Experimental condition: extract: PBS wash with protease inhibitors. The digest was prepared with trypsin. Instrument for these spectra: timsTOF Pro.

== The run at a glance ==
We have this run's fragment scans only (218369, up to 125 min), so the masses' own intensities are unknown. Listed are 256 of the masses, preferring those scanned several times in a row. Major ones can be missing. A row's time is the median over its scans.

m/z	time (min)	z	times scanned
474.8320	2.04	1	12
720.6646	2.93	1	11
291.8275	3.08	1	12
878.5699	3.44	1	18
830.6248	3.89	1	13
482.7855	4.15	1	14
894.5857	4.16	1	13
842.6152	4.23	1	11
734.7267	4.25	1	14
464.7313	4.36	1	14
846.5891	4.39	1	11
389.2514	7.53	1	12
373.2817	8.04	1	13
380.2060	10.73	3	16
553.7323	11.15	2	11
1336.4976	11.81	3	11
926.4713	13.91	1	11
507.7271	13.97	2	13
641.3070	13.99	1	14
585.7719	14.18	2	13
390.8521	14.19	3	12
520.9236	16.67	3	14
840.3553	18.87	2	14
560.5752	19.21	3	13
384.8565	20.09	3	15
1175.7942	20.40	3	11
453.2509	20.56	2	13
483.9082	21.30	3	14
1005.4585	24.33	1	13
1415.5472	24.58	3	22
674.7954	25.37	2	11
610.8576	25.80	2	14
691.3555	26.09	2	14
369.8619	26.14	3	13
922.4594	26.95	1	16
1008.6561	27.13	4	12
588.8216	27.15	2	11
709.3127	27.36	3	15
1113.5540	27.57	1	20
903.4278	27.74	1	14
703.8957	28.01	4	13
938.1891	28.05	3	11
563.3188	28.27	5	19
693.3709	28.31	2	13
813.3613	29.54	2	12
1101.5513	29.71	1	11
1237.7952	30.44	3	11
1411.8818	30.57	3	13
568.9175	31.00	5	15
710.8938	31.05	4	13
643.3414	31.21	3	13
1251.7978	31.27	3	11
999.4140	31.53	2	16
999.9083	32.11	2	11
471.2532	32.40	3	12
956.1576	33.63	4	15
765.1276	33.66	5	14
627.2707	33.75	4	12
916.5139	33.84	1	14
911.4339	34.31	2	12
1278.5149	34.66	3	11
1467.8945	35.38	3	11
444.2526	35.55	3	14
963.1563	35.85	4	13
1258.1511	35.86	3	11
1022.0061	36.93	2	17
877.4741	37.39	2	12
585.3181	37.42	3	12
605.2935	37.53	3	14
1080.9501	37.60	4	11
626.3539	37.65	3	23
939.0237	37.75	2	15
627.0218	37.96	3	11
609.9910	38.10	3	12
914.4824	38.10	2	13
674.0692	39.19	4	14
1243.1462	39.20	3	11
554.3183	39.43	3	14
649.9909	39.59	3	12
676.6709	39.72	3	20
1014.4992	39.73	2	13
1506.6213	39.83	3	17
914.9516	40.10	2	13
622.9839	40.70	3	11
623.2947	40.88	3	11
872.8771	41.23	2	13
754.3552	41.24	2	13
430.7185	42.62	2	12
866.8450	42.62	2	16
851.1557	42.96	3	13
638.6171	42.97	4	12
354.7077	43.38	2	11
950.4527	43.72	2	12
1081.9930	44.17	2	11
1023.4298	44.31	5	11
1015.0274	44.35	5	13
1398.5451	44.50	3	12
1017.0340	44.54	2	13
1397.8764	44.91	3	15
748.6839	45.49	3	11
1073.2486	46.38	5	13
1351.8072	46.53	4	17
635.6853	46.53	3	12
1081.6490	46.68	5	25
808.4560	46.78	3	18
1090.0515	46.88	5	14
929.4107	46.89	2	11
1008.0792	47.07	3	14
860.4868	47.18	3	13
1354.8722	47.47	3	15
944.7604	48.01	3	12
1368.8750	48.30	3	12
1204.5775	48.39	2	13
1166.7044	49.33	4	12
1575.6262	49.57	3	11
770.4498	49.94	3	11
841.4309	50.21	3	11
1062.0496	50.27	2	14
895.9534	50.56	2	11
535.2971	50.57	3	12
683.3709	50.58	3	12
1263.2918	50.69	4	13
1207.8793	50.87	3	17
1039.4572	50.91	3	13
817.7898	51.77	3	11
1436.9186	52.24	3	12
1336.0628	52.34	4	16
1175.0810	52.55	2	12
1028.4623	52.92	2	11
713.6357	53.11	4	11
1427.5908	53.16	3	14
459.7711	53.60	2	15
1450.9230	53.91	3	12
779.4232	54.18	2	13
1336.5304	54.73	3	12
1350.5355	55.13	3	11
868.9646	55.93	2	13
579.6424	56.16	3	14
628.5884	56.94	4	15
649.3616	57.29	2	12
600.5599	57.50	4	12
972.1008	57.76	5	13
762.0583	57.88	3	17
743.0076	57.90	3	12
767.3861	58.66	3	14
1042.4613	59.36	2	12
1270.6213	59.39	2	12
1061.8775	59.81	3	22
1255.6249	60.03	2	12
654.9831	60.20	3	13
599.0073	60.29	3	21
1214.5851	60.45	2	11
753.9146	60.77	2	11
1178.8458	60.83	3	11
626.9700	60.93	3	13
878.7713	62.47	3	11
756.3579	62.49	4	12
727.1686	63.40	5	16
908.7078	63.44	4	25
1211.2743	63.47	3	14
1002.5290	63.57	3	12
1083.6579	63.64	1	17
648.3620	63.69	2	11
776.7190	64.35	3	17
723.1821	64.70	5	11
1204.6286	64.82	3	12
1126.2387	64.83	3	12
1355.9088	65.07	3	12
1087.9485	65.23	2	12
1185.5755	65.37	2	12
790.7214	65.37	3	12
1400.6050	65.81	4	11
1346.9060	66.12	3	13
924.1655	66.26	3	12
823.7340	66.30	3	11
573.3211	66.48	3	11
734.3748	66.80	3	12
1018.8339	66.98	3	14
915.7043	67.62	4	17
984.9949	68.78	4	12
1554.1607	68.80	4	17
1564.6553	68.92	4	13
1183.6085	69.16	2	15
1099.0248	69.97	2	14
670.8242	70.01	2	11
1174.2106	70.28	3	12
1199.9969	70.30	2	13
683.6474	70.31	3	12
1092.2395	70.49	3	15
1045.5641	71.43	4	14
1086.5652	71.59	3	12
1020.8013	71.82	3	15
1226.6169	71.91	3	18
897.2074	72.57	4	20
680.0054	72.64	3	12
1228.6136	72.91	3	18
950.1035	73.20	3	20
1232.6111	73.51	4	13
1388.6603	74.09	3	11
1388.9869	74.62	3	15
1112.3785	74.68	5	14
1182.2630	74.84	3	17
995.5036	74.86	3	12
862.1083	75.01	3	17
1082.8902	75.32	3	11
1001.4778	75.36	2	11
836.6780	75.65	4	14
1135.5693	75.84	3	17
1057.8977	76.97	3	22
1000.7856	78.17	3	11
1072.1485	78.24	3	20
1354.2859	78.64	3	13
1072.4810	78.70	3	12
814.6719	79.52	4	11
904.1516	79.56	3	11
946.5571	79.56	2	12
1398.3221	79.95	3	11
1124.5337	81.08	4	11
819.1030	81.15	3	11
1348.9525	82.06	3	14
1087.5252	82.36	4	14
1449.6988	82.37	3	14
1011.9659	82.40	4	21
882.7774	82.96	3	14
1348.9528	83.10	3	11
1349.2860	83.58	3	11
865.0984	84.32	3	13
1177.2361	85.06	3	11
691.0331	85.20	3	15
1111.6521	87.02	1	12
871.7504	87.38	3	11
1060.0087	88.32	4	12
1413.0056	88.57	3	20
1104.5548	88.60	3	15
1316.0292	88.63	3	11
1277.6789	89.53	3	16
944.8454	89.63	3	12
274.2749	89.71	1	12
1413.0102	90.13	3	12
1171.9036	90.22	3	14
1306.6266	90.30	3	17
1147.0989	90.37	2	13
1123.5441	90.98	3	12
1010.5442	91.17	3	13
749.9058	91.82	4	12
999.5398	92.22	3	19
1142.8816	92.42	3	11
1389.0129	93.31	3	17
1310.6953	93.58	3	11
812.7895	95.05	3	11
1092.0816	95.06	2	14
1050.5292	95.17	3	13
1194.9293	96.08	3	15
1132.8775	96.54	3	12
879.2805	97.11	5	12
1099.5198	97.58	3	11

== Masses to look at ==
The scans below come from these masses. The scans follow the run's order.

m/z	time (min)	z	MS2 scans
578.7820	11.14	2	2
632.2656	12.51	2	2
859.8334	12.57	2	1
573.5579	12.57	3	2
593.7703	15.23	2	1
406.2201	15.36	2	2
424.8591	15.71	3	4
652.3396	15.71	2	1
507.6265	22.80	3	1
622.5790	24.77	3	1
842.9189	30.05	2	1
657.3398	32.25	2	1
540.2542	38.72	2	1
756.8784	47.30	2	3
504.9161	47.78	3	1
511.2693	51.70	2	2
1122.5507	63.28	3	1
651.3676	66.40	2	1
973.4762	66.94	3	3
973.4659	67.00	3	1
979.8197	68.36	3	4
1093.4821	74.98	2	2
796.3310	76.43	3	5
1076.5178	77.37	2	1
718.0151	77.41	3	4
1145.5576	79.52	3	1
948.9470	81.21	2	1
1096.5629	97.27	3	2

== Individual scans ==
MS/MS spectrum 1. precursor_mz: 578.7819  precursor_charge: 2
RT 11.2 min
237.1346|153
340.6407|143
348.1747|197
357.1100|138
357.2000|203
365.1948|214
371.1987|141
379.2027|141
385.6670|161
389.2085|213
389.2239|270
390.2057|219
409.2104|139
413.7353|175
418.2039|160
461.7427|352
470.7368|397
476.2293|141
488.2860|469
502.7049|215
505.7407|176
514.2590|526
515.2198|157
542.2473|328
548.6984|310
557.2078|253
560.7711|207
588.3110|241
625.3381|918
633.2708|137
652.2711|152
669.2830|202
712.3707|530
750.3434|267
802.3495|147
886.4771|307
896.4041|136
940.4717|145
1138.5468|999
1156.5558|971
Peak identities:
* 348.17 = y6-NH3²⁺
* 371.20 = y3-H2O
* 389.21 = y3
* 461.74 = y8-H2O²⁺
* 470.74 = y8²⁺
* 488.29 = y4
* 505.74 = y9-NH3²⁺
* 514.26 = y9²⁺
* 625.34 = y5
* 669.28 = b6
* 712.37 = y6
* 750.34 = b7-H2O
* 896.40 = b8
* 940.47 = y8
* 1156.56 = precursor
First choice: ESDLSHVQNK
Posterior probability: 0.95
Lower-ranked matches: n/a

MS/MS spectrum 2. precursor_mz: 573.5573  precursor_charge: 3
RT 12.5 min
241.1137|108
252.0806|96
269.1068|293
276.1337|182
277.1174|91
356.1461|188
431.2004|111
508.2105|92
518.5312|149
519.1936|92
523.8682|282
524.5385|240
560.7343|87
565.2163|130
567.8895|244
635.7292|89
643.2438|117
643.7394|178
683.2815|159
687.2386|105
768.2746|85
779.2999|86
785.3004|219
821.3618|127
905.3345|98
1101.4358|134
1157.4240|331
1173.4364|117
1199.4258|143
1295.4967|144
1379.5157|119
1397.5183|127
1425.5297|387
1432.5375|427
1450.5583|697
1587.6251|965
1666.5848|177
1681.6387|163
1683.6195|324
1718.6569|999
Peak identities:
* 241.11 = a2
* 269.11 = b2
* 276.13 = y2-H2O
* 277.12 = y2-NH3
* 431.20 = y3
* 508.21 = y8-NH3²⁺
* 567.89 = precursor-NH3³⁺
* 635.73 = b11-H2O²⁺
* 683.28 = y5
* 687.24 = b6
* 768.27 = b13-H2O²⁺
* 785.30 = y13-H2O²⁺
* 1101.44 = y9-H2O
* 1173.44 = b10
* 1397.52 = a12
* 1425.53 = b12
* 1432.54 = y12-H2O
* 1450.56 = y12
* 1587.63 = y13
* 1718.66 = precursor
First choice: MHSEDSPDHHDHQF
Posterior probability: 0.99
Lower-ranked matches: n/a

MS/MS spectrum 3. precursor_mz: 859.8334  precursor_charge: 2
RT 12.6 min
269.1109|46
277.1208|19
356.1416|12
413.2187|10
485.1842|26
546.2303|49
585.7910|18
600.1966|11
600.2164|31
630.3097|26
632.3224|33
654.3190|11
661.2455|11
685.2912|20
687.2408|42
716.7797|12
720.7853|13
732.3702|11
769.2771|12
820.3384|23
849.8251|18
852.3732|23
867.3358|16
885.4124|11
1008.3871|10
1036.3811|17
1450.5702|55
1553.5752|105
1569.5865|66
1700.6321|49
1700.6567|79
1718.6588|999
The same neutral mass as scan 2, at another charge and at about the same time. The peaks in common include that scan's b2, b6 and y12.
Peak identities:
* 269.11 = b2
* 277.12 = y2-NH3
* 356.14 = b3
* 485.18 = b4
* 546.23 = y4
* 600.22 = b5
* 687.24 = b6
* 716.78 = y12-H2O²⁺
* 820.34 = y6
* 1008.39 = a9
* 1036.38 = b9
* 1450.57 = y12
* 1553.58 = b13
* 1569.59 = y13-H2O
* 1718.66 = precursor
First choice: MHSEDSPDHHDHQF
Posterior probability: 0.99
Lower-ranked matches: n/a

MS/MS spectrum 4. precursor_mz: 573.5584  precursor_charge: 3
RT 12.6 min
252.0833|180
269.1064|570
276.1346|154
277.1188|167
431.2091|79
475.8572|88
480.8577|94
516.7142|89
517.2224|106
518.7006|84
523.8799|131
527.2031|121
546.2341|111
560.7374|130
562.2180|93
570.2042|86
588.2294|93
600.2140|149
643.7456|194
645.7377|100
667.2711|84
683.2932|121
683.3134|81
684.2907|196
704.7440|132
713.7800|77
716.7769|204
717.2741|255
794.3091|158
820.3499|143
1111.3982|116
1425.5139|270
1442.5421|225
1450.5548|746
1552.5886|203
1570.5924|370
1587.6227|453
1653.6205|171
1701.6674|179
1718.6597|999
Same neutral mass as scan 3, at another charge and at about the same time. Shared peaks include that scan's b2, b5, y4, y6 and y12.
Peak identities:
* 269.11 = b2
* 276.13 = y2-H2O
* 277.12 = y2-NH3
* 431.21 = y3
* 516.71 = y8²⁺
* 518.70 = b9²⁺
* 546.23 = y4
* 600.21 = b5
* 683.29 = y5
* 716.78 = y12-H2O²⁺
* 717.27 = y12-NH3²⁺
* 794.31 = y13²⁺
* 820.35 = y6
* 1425.51 = b12
* 1450.55 = y12
* 1570.59 = y13-NH3
* 1587.62 = y13
* 1718.66 = precursor
First choice: MHSEDSPDHHDHQF
Posterior probability: 0.99
Lower-ranked matches: n/a

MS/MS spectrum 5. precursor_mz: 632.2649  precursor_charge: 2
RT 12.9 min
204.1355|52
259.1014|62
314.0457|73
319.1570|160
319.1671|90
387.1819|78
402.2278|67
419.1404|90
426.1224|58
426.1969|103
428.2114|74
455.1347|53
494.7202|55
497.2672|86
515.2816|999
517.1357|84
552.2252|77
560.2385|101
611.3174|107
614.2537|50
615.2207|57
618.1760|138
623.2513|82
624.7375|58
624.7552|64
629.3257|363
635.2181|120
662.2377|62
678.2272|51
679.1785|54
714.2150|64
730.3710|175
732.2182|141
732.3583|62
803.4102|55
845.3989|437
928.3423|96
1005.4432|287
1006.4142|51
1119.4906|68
Peak identities:
* 204.14 = y2
* 259.10 = b3
* 319.16 = y3
* 419.14 = b4
* 426.20 = NPVS[+27.9949] internal
* 497.27 = y5-H2O
* 515.28 = y5
* 517.14 = b5-NH3
* 560.24 = y10²⁺
* 611.32 = y6-H2O
* 618.18 = b6-NH3
* 623.25 = precursor-H2O²⁺
* 629.33 = y6
* 635.22 = b6
* 730.37 = y7
* 732.22 = b7-NH3
* 845.40 = y8
* 928.34 = b9-NH3
* 1005.44 = y9
* 1119.49 = y10
First choice: GSNC[+57.0215]DTNPVS[+27.9949]GK
Posterior probability: 0.90
Lower-ranked matches: n/a

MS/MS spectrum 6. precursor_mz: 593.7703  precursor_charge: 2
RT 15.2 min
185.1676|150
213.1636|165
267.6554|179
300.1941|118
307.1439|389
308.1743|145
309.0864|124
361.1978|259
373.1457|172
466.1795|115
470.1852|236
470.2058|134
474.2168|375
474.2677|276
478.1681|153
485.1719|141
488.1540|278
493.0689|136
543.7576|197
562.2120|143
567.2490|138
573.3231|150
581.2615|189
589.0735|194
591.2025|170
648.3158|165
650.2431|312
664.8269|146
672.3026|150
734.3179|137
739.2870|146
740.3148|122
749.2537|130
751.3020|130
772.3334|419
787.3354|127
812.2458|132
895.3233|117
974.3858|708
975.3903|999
Peak identities:
* 185.17 = a2
* 213.16 = b2
* 300.19 = b3
* 307.14 = y2
* 470.21 = y3
* 772.33 = y6
* 974.39 = y8
First choice: IVSDNSTYC[+57.0215]K
Posterior probability: 0.99
Lower-ranked matches: n/a

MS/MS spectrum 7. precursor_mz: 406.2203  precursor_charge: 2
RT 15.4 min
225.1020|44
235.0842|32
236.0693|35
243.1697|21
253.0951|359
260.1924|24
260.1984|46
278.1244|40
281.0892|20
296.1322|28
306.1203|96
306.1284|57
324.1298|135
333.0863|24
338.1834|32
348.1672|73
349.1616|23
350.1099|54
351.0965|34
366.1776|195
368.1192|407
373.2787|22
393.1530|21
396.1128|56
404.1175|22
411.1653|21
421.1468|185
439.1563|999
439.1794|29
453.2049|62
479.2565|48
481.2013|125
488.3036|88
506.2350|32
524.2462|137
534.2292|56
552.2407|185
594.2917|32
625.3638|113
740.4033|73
Peak identities:
* 243.17 = y2-NH3
* 253.10 = DH internal
* 260.20 = y2
* 296.13 = a3
* 306.12 = b3-H2O
* 324.13 = b3
* 366.18 = HDL internal
* 368.12 = DHD internal
* 373.28 = y3
* 421.15 = b4-H2O
* 439.16 = b4
* 481.20 = DHDL internal
* 488.30 = y4
* 524.25 = a5
* 534.23 = b5-H2O
* 552.24 = b5
* 625.36 = y5
* 740.40 = y6
First choice: ADHDLLK
Posterior probability: 0.99
Lower-ranked matches: n/a

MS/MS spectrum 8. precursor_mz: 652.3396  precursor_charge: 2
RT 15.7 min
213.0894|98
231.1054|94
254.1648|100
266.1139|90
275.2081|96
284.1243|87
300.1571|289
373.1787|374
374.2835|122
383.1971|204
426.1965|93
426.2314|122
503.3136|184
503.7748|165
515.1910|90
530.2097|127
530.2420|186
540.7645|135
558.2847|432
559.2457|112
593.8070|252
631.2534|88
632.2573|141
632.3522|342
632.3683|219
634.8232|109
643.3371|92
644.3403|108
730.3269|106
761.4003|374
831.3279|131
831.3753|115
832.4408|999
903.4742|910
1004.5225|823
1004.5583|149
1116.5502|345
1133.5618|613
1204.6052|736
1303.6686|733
Peak identities:
* 275.21 = y2
* 300.16 = b3
* 374.28 = y3
* 383.20 = b4-H2O
* 503.31 = y4
* 558.28 = y10-H2O²⁺
* 593.81 = y11-H2O²⁺
* 632.37 = y5
* 643.34 = precursor-H2O²⁺
* 761.40 = y6
* 832.44 = y7
* 903.47 = y8
* 1004.52 = y9
* 1116.55 = y10-NH3
* 1133.56 = y10
* 1204.61 = y11
* 1303.67 = precursor
First choice: VAETAAEEEVKK
Posterior probability: 0.99
Lower-ranked matches: n/a

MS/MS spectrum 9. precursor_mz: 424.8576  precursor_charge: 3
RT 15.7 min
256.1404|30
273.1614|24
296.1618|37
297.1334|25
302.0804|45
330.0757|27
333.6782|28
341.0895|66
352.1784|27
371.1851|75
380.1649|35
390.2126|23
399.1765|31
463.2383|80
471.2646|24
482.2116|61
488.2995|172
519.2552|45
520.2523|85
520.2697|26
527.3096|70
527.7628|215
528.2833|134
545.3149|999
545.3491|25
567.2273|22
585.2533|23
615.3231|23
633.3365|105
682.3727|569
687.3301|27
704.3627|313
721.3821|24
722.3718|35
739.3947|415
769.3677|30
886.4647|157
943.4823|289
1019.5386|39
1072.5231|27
Peak identities:
* 273.16 = y6²⁺
* 302.08 = a3
* 330.08 = b3
* 399.18 = GFGH internal
* 471.26 = y5-NH3
* 488.30 = y5
* 527.76 = y11-H2O²⁺
* 528.28 = y6-NH3
* 545.31 = y6
* 682.37 = y7
* 722.37 = y8-NH3
* 739.39 = y8
* 886.46 = y9
* 943.48 = y10
* 1072.52 = y11
First choice: C[+39.9949]GEGFGHGGGARK
Posterior probability: 0.70
Lower-ranked matches: n/a

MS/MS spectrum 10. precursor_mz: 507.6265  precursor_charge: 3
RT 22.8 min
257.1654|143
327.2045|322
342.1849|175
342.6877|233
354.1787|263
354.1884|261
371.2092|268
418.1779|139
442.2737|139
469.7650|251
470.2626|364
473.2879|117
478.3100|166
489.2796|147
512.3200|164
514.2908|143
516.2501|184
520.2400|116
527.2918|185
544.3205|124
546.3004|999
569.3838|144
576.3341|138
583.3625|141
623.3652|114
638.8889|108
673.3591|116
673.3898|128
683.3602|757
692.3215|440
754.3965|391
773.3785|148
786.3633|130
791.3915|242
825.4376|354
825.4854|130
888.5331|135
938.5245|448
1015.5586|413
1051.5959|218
Peak identities:
* 257.17 = b3
* 327.20 = NVI internal
* 342.18 = y6²⁺
* 354.18 = b4-NH3
* 371.21 = b4
* 469.77 = y9²⁺
* 489.28 = y4
* 546.30 = y5
* 583.36 = b6
* 683.36 = y6
* 754.40 = y7
* 825.44 = y8
* 938.52 = y9
* 1015.56 = b11-NH3
* 1051.60 = y10
First choice: AGKNVIIAAHGNSLR
Posterior probability: 0.99
Lower-ranked matches: n/a

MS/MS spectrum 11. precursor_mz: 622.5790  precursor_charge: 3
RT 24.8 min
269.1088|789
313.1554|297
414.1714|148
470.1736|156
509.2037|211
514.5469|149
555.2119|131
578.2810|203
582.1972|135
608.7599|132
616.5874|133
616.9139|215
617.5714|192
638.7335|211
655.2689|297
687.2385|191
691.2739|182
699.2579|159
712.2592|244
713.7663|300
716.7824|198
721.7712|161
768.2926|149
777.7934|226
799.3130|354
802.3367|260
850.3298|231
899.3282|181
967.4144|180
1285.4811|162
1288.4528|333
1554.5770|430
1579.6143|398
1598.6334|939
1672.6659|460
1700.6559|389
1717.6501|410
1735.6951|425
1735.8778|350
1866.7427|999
Relative to scan 4, this peptide measures about 147.06 Da heavier. Shared peaks include that scan's b2. Moved by the same mass: that scan's y3 to 578.28 (y4 here), y6 to 967.41 (y7 here).
Peak identities:
* 269.11 = b2
* 313.16 = y2
* 578.28 = y4
* 582.20 = b5-H2O
* 616.59 = precursor-H2O³⁺
* 616.91 = precursor-NH3³⁺
* 687.24 = b6
* 691.27 = y11²⁺
* 768.29 = b13-H2O²⁺
* 799.31 = y13²⁺
* 899.33 = b8
* 967.41 = y7
* 1288.45 = b11
* 1579.61 = y13-H2O
* 1672.67 = a14
* 1700.66 = b14
* 1717.65 = y14-NH3
First choice: MHSEDSPDHHDHQFF
Posterior probability: 0.99
Lower-ranked matches: n/a

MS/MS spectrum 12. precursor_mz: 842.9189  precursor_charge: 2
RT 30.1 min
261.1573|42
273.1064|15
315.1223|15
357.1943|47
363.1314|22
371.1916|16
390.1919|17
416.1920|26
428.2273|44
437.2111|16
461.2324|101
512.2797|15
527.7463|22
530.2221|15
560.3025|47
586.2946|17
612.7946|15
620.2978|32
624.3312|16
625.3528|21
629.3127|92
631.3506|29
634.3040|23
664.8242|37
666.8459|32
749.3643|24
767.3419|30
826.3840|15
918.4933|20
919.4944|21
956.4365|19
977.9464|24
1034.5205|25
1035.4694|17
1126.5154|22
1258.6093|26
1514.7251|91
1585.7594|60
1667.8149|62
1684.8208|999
Peak identities:
* 261.16 = y3
* 357.19 = b3
* 371.19 = AVAE internal
* 390.19 = y4
* 416.19 = AWAS internal
* 428.23 = b4
* 461.23 = y5
* 527.75 = b10²⁺
* 560.30 = y6
* 612.79 = b12²⁺
* 620.30 = y13-H2O²⁺
* 629.31 = y13²⁺
* 631.35 = y7
* 634.30 = b6-H2O
* 664.82 = y14²⁺
* 749.36 = y15-NH3²⁺
* 767.34 = b7
* 918.49 = y10
* 919.49 = y10 13C
* 1514.73 = y15
* 1585.76 = y16
* 1684.82 = precursor
First choice: VAWASHDSTVAVAEGGK
Posterior probability: 0.99
Lower-ranked matches: n/a

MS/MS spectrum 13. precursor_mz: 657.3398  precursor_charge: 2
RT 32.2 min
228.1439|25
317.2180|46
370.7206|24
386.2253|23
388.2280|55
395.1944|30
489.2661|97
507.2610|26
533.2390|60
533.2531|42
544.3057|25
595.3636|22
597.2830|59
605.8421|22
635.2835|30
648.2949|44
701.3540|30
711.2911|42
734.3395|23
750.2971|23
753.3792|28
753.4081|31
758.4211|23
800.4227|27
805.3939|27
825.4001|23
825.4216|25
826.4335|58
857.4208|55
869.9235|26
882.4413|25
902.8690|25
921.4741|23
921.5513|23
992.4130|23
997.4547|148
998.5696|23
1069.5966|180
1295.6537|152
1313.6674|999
Peak identities:
* 317.22 = y3
* 489.27 = y5
* 701.35 = y7
* 800.42 = y8
* 825.40 = b7
* 882.44 = b8
* 997.45 = b9
* 1069.60 = y10
* 1313.67 = precursor
First choice: EDLRVPDGDLGK
Posterior probability: 0.99
Lower-ranked matches: n/a

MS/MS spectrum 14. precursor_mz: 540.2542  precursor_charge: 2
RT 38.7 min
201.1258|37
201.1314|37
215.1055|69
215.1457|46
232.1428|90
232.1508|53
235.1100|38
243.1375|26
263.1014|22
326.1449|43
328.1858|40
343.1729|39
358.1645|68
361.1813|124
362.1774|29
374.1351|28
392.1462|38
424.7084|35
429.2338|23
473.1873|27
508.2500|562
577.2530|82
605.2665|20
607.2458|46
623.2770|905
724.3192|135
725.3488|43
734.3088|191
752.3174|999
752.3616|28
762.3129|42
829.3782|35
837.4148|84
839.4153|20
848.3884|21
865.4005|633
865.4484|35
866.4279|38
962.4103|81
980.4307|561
Peak identities:
* 215.11 = b2
* 232.14 = y2
* 263.10 = DF internal
* 328.19 = b3
* 343.17 = y3-H2O
* 361.18 = y3
* 374.14 = EDF-H2O internal
* 392.15 = EDF internal
* 473.19 = DLED internal
* 508.25 = y4
* 605.27 = y5-H2O
* 623.28 = y5
* 734.31 = y6-H2O
* 752.32 = y6
* 865.40 = y7
* 962.41 = y8-H2O
* 980.43 = y8
First choice: VDLEDFEGR
Posterior probability: 0.99
Lower-ranked matches: n/a

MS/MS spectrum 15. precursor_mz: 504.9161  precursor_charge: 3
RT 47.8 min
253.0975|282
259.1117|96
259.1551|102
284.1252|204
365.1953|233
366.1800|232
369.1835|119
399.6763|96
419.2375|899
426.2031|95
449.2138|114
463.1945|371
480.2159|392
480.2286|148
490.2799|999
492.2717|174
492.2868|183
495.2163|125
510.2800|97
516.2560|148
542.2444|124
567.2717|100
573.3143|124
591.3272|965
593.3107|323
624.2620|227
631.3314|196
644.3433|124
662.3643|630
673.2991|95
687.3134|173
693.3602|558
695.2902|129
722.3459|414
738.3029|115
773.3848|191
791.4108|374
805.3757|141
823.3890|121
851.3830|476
Peak identities:
* 365.20 = b3
* 419.24 = y3
* 426.20 = b7²⁺
* 463.19 = b4-NH3
* 480.22 = b4
* 490.28 = y4
* 495.22 = HDLE internal
* 573.31 = y5-H2O
* 591.33 = y5
* 593.31 = b5
* 644.34 = y6-H2O
* 662.36 = y6
* 722.35 = b6
* 773.38 = y7-H2O
* 791.41 = y7
* 823.39 = a7
* 851.38 = b7
First choice: NLHDLEEATAMIR
Posterior probability: 0.99
Lower-ranked matches: n/a

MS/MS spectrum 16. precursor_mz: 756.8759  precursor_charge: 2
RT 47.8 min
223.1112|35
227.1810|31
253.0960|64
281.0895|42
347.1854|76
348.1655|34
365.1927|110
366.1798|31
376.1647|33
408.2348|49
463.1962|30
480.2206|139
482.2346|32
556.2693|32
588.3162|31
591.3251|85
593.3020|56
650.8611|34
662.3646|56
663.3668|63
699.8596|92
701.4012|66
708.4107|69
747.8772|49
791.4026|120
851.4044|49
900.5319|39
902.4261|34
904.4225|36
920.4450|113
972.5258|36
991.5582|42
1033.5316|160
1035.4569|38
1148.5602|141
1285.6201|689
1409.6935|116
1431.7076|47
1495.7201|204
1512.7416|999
The same neutral mass as scan 15, in a different charge state and at about the same time. Shared peaks include that scan's b3, b4, b5, y5, y6 and y7.
Peak identities:
* 347.19 = b3-H2O
* 348.17 = b3-NH3
* 365.19 = b3
* 366.18 = LHD internal
* 463.20 = b4-NH3
* 480.22 = b4
* 591.33 = y5
* 593.30 = b5
* 662.36 = y6
* 699.86 = y12²⁺
* 747.88 = precursor-H2O²⁺
* 791.40 = y7
* 902.43 = y8-H2O
* 904.42 = b8-H2O
* 920.45 = y8
* 1033.53 = y9
* 1148.56 = y10
* 1285.62 = y11
* 1512.74 = precursor
First choice: NLHDLEEATAMIR
Posterior probability: 0.99
Lower-ranked matches: n/a

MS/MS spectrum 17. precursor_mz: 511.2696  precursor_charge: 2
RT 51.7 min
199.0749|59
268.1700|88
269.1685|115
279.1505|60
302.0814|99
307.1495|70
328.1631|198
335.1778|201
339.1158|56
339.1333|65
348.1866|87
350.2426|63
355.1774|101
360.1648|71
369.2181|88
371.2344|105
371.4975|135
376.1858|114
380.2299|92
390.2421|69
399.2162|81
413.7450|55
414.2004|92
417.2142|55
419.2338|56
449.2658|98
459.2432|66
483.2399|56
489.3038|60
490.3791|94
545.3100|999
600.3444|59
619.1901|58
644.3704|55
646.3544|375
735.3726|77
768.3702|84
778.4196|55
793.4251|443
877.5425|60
Peak identities:
* 335.18 = y3
* 348.19 = a3
* 376.19 = b3
* 545.31 = y5
* 646.35 = y6
* 793.43 = y7
First choice: DLFTPIGMK
Posterior probability: 0.75
Lower-ranked matches: n/a

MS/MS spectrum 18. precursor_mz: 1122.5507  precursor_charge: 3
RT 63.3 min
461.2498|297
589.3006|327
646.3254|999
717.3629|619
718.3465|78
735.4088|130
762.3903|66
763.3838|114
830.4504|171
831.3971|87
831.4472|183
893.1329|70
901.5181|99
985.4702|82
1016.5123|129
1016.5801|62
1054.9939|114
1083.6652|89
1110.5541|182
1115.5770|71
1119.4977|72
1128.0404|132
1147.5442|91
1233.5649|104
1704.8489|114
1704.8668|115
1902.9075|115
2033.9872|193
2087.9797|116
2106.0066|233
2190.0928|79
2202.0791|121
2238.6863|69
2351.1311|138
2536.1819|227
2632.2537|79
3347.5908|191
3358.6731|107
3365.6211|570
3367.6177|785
Peak identities:
* 461.25 = y4
* 589.30 = y5
* 646.33 = y6
* 717.36 = y7
* 735.41 = b7
* 762.39 = b14-H2O²⁺
* 830.45 = y8
* 831.40 = y16²⁺
* 831.45 = y8 13C
* 1016.51 = y10
* 1147.54 = y11
* 1704.85 = b15
* 1902.91 = b17-NH3
* 2087.98 = b19-H2O
* 2106.01 = b19
* 2202.08 = b20-NH3
* 2536.18 = b23
* 2632.25 = b24-NH3
* 3365.62 = precursor
First choice: ATIIHAQYNTPISMYSQDAIMDAIAGQSQAR
Posterior probability: 0.90
Lower-ranked matches: n/a

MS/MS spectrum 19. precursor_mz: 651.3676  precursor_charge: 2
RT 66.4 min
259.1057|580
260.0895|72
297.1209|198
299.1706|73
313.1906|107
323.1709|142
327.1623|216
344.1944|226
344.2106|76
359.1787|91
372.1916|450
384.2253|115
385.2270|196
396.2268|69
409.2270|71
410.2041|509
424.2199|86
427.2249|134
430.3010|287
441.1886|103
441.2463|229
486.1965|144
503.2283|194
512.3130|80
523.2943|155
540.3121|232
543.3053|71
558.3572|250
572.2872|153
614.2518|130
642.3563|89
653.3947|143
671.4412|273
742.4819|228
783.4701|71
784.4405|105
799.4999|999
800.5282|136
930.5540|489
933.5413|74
Peak identities:
* 259.11 = b3
* 299.17 = QAV internal
* 344.19 = a4
* 372.19 = b4
* 384.23 = ALQA internal
* 430.30 = y4
* 486.20 = b5-NH3
* 503.23 = b5
* 558.36 = y5
* 614.25 = b7-NH3
* 642.36 = precursor-H2O²⁺
* 671.44 = y6
* 742.48 = y7
* 799.50 = y8
* 930.55 = y9
First choice: SGNLMGALQAVLK
Posterior probability: 0.99
Lower-ranked matches: n/a

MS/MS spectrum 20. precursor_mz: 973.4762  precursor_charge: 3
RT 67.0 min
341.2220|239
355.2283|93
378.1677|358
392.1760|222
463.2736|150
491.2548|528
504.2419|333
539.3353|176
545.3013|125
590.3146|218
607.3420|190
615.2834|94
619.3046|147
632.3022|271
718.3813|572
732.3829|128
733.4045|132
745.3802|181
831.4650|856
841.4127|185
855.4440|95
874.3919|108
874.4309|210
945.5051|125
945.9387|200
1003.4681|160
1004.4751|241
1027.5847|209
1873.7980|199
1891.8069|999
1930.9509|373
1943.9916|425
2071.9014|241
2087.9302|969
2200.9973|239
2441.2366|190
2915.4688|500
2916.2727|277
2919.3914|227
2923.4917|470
Peak identities: nothing assigned
First choice: no reliable match

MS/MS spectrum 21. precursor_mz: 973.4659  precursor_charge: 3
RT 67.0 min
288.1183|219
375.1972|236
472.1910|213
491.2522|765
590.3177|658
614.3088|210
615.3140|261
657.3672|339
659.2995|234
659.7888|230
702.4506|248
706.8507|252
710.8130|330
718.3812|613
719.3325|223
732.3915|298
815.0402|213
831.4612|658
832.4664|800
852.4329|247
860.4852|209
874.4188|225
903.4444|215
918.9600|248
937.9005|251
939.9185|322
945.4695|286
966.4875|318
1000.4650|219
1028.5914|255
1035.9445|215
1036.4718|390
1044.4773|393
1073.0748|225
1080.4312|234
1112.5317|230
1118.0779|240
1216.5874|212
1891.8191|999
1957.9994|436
Peak identities: nothing assigned
First choice: unknown

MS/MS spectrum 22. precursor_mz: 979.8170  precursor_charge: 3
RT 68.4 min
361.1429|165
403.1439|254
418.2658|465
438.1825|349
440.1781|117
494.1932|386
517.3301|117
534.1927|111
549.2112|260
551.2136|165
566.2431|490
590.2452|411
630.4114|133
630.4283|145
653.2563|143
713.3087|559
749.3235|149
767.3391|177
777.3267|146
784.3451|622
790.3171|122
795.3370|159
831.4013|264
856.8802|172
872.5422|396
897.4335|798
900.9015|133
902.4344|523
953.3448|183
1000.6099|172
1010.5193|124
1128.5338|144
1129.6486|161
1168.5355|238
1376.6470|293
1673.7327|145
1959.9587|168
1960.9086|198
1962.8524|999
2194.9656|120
Peak identities:
* 418.27 = y4
* 517.33 = y5
* 590.25 = PEFTD internal
* 630.41 = y6
* 831.40 = b8
* 872.54 = y8
* 902.43 = b9
* 1000.61 = y9
* 1128.53 = b11
* 1129.65 = y10
* 1376.65 = b13
* 2194.97 = b20
First choice: [-17.0265]-QTAPIHAEAPEFTDMSVEQEILVTGIK
Posterior probability: 0.90
Lower-ranked matches: n/a

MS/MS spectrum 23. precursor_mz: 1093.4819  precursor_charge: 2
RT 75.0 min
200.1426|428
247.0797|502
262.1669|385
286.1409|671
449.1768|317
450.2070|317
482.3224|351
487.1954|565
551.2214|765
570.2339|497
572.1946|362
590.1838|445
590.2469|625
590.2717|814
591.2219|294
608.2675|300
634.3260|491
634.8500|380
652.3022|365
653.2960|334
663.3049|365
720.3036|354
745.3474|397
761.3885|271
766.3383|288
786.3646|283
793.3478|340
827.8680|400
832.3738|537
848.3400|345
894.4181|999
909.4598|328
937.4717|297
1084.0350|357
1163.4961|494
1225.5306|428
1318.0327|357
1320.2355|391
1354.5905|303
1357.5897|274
Peak identities:
* 570.23 = b5-H2O
* 652.30 = y6
* 832.37 = b7
* 894.42 = y8
* 1163.50 = b10
* 1225.53 = y11
* 1354.59 = y12
First choice: ELSEEMLEAMEEITMDSAK
Posterior probability: 0.90
Lower-ranked matches: n/a

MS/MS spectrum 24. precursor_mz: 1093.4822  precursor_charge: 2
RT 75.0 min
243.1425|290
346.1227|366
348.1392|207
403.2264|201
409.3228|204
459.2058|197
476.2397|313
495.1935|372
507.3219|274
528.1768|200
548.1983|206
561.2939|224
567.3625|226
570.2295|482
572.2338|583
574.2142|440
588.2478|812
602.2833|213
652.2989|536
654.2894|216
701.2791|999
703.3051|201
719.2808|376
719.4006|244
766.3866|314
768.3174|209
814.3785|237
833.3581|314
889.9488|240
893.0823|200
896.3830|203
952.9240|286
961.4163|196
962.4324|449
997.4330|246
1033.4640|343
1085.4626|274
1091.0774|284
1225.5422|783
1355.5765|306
Peak identities:
* 346.12 = SEE internal
* 459.21 = b4
* 570.23 = b5-H2O
* 588.25 = b5
* 652.30 = y6
* 701.28 = b6-H2O
* 719.28 = b6
* 961.42 = b8
* 1225.54 = y11
First choice: ELSEEMLEAMEEITMDSAK
Posterior probability: 0.90
Lower-ranked matches: n/a

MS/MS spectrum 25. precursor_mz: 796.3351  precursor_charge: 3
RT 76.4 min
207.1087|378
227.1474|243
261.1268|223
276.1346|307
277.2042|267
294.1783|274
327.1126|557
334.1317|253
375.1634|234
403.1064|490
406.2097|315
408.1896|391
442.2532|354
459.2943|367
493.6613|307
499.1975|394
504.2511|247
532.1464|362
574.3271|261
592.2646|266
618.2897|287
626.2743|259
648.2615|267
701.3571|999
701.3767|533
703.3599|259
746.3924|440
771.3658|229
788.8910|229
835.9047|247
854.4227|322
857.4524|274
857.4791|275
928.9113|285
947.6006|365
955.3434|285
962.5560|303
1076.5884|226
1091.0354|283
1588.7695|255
Peak identities: nothing assigned
First choice: no peptide assigned

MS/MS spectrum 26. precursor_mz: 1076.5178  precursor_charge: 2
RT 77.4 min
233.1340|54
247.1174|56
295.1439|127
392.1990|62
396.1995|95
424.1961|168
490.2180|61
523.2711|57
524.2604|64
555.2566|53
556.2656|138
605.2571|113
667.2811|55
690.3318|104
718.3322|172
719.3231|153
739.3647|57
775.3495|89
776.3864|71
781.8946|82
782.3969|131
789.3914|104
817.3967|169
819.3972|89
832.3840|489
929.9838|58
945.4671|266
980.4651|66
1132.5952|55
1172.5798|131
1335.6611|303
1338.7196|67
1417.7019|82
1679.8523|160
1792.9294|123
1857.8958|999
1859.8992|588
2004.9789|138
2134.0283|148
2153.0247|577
Peak identities:
* 295.14 = b2
* 392.20 = b3
* 490.22 = y4
* 555.26 = b4
* 605.26 = y5
* 690.33 = a5
* 718.33 = b5
* 775.35 = y7
* 817.40 = b6
* 832.38 = y8
* 945.47 = y9
* 980.47 = b7
* 1172.58 = y11
* 1335.66 = y12
* 1417.70 = b12-NH3
* 1857.90 = y16
* 2004.98 = y17
First choice: FFPYYVYNIIGGLDEEGR
Posterior probability: 0.99
Lower-ranked matches: n/a

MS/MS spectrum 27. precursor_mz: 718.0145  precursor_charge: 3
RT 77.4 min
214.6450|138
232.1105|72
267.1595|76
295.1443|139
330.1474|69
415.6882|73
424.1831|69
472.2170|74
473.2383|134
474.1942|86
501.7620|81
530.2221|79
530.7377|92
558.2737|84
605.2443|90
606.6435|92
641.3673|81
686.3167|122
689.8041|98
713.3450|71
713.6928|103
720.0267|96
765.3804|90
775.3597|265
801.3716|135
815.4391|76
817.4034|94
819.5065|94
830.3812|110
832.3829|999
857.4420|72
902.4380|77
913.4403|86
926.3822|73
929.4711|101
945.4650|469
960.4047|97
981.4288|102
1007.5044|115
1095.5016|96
Same neutral mass as scan 26, at another charge and at about the same time. Recurring here: scan 26's b2, b6, y5, y7, y8 and y9.
Peak identities:
* 295.14 = b2
* 472.22 = y4-H2O
* 473.24 = y9²⁺
* 605.24 = y5
* 686.32 = PYYVY internal
* 775.36 = y7
* 817.40 = b6
* 832.38 = y8
* 929.47 = y16²⁺
* 945.47 = y9
First choice: FFPYYVYNIIGGLDEEGR
Posterior probability: 0.90
Lower-ranked matches: n/a

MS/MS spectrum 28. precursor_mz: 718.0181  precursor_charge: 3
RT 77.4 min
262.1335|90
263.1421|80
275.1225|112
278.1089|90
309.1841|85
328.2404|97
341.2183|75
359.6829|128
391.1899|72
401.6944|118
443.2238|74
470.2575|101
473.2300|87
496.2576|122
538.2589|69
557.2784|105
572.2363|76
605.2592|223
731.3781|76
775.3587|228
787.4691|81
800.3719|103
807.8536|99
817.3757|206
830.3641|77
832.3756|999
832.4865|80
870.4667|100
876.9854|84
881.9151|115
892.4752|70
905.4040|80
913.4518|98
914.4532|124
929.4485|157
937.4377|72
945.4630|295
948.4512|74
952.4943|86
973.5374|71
The same precursor as scan 27 and at about the same time. Recurring here: scan 27's y5, y7, y8, y9 and y9²⁺.
Peak identities:
* 341.22 = NII internal
* 473.23 = y9²⁺
* 605.26 = y5
* 775.36 = y7
* 817.38 = b6
* 832.38 = y8
* 929.45 = y16²⁺
* 945.46 = y9
First choice: FFPYYVYNIIGGLDEEGR
Posterior probability: 0.90
Lower-ranked matches: n/a

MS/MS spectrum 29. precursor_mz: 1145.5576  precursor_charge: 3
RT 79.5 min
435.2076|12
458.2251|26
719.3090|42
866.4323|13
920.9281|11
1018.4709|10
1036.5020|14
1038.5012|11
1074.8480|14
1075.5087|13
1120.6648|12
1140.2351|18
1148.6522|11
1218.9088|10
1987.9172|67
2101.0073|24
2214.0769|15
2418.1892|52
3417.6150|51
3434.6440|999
Peak identities:
* 435.21 = y3
* 458.23 = b4
* 719.31 = b6
* 866.43 = b15²⁺
* 920.93 = y18²⁺
* 1036.50 = y9-NH3
* 1987.92 = y19
* 2101.01 = y20
* 2214.08 = y21
* 2418.19 = y23
* 3434.64 = precursor
First choice: LTDQC[+57.0215]TGLQGFLIFHSFGGGTGSGFTSLLMER
Posterior probability: 0.90
Lower-ranked matches: n/a

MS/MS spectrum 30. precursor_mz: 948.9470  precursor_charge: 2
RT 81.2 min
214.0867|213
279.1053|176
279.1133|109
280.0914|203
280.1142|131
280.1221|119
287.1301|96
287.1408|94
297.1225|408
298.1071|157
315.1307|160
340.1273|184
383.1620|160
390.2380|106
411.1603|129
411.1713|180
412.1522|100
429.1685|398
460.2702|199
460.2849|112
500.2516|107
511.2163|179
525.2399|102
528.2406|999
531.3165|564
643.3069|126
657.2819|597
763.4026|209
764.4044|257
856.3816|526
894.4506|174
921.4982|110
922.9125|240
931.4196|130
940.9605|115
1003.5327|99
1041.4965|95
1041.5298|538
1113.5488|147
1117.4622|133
Peak identities:
* 287.13 = a3
* 297.12 = b3-H2O
* 298.11 = b3-NH3
* 315.13 = b3
* 411.16 = b4-H2O
* 412.15 = b4-NH3
* 429.17 = b4
* 460.27 = y4
* 511.22 = b5-NH3
* 528.24 = b5
* 531.32 = y5
* 657.28 = b6
* 763.40 = y7
* 856.38 = b8
* 894.45 = y8
* 1041.50 = y9
* 1117.46 = b10-NH3
First choice: [+27.9949]-NATNVEQAFMTMAAEIK
Posterior probability: 0.90
Lower-ranked matches: n/a

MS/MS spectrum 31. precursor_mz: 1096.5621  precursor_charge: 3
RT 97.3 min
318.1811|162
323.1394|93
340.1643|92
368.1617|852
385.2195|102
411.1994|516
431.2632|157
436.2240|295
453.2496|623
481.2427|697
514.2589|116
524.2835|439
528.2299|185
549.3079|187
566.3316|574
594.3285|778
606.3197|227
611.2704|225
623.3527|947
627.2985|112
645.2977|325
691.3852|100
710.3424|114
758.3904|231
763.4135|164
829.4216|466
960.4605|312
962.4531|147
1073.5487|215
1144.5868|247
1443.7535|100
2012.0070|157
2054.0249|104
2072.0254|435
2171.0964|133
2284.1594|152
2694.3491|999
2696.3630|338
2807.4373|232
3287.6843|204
Peak identities:
* 318.18 = GFI internal
* 340.16 = a3
* 368.16 = b3
* 385.22 = y3
* 411.20 = PANQ internal
* 431.26 = GFIL internal
* 453.25 = a4
* 481.24 = b4
* 514.26 = y4
* 524.28 = PANQI internal
* 528.23 = PTAEE internal
* 566.33 = a5
* 594.33 = b5
* 623.35 = PANQIV internal
* 627.30 = y5-H2O
* 645.30 = y5
* 691.39 = b6
* 758.39 = y6
* 829.42 = y7
* 960.46 = y8
* 1073.55 = y9
* 1144.59 = y10
* 1443.75 = y12
* 2054.02 = y18-H2O
* 2072.03 = y18
* 2171.10 = y19
* 2284.16 = y20
* 2694.35 = y24
* 2807.44 = y25
* 3287.68 = precursor
First choice: YGFILPANQIVPTAEETWLALMAIMEHTK
Posterior probability: 0.99
Lower-ranked matches: n/a

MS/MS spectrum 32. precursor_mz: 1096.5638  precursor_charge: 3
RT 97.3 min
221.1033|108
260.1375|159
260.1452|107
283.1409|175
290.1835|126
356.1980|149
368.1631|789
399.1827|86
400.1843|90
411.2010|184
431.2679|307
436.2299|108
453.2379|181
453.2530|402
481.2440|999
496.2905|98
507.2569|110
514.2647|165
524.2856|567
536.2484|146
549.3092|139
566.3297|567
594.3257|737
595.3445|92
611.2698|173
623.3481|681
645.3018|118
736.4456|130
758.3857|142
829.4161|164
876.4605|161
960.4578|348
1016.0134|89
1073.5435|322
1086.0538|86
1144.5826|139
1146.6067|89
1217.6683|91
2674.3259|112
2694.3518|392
The same precursor as scan 31 and at about the same time. Shared peaks include scan 31's y4, y5, y6, y7, y8, y9, y10 and y24.
Peak identities:
* 283.14 = PAN internal
* 368.16 = b3
* 411.20 = PANQ internal
* 431.27 = GFIL internal
* 481.24 = b4
* 514.26 = y4
* 524.29 = PANQI internal
* 566.33 = a5
* 594.33 = b5
* 623.35 = PANQIV internal
* 645.30 = y5
* 758.39 = y6
* 829.42 = y7
* 876.46 = b8
* 960.46 = y8
* 1073.54 = y9
* 1086.05 = y19²⁺
* 1144.58 = y10
* 2694.35 = y24
First choice: YGFILPANQIVPTAEETWLALMAIMEHTK
Posterior probability: 0.90
Lower-ranked matches: n/a

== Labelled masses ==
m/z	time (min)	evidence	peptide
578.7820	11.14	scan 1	ESDLSHVQNK
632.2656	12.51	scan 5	GSNC[+57.0215]DTNPVS[+27.9949]GK
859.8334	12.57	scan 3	MHSEDSPDHHDHQF
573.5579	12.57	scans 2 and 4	MHSEDSPDHHDHQF
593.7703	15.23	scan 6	IVSDNSTYC[+57.0215]K
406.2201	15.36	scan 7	ADHDLLK
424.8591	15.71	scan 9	C[+39.9949]GEGFGHGGGARK (uncertain)
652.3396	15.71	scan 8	VAETAAEEEVKK
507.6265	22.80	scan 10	AGKNVIIAAHGNSLR
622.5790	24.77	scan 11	MHSEDSPDHHDHQFF
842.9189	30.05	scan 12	VAWASHDSTVAVAEGGK
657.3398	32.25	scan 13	EDLRVPDGDLGK
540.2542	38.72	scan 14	VDLEDFEGR
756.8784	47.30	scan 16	NLHDLEEATAMIR
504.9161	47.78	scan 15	NLHDLEEATAMIR
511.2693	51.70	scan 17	DLFTPIGMK (uncertain)
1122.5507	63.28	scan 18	ATIIHAQYNTPISMYSQDAIMDAIAGQSQAR
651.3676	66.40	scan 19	SGNLMGALQAVLK
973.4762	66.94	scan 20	not assigned
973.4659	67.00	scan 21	not assigned
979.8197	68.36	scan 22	[-17.0265]-QTAPIHAEAPEFTDMSVEQEILVTGIK
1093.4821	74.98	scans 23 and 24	ELSEEMLEAMEEITMDSAK
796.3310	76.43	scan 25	not assigned
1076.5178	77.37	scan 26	FFPYYVYNIIGGLDEEGR
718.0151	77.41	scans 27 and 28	FFPYYVYNIIGGLDEEGR
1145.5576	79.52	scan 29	LTDQC[+57.0215]TGLQGFLIFHSFGGGTGSGFTSLLMER
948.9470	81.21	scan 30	[+27.9949]-NATNVEQAFMTMAAEIK
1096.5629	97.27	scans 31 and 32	YGFILPANQIVPTAEETWLALMAIMEHTK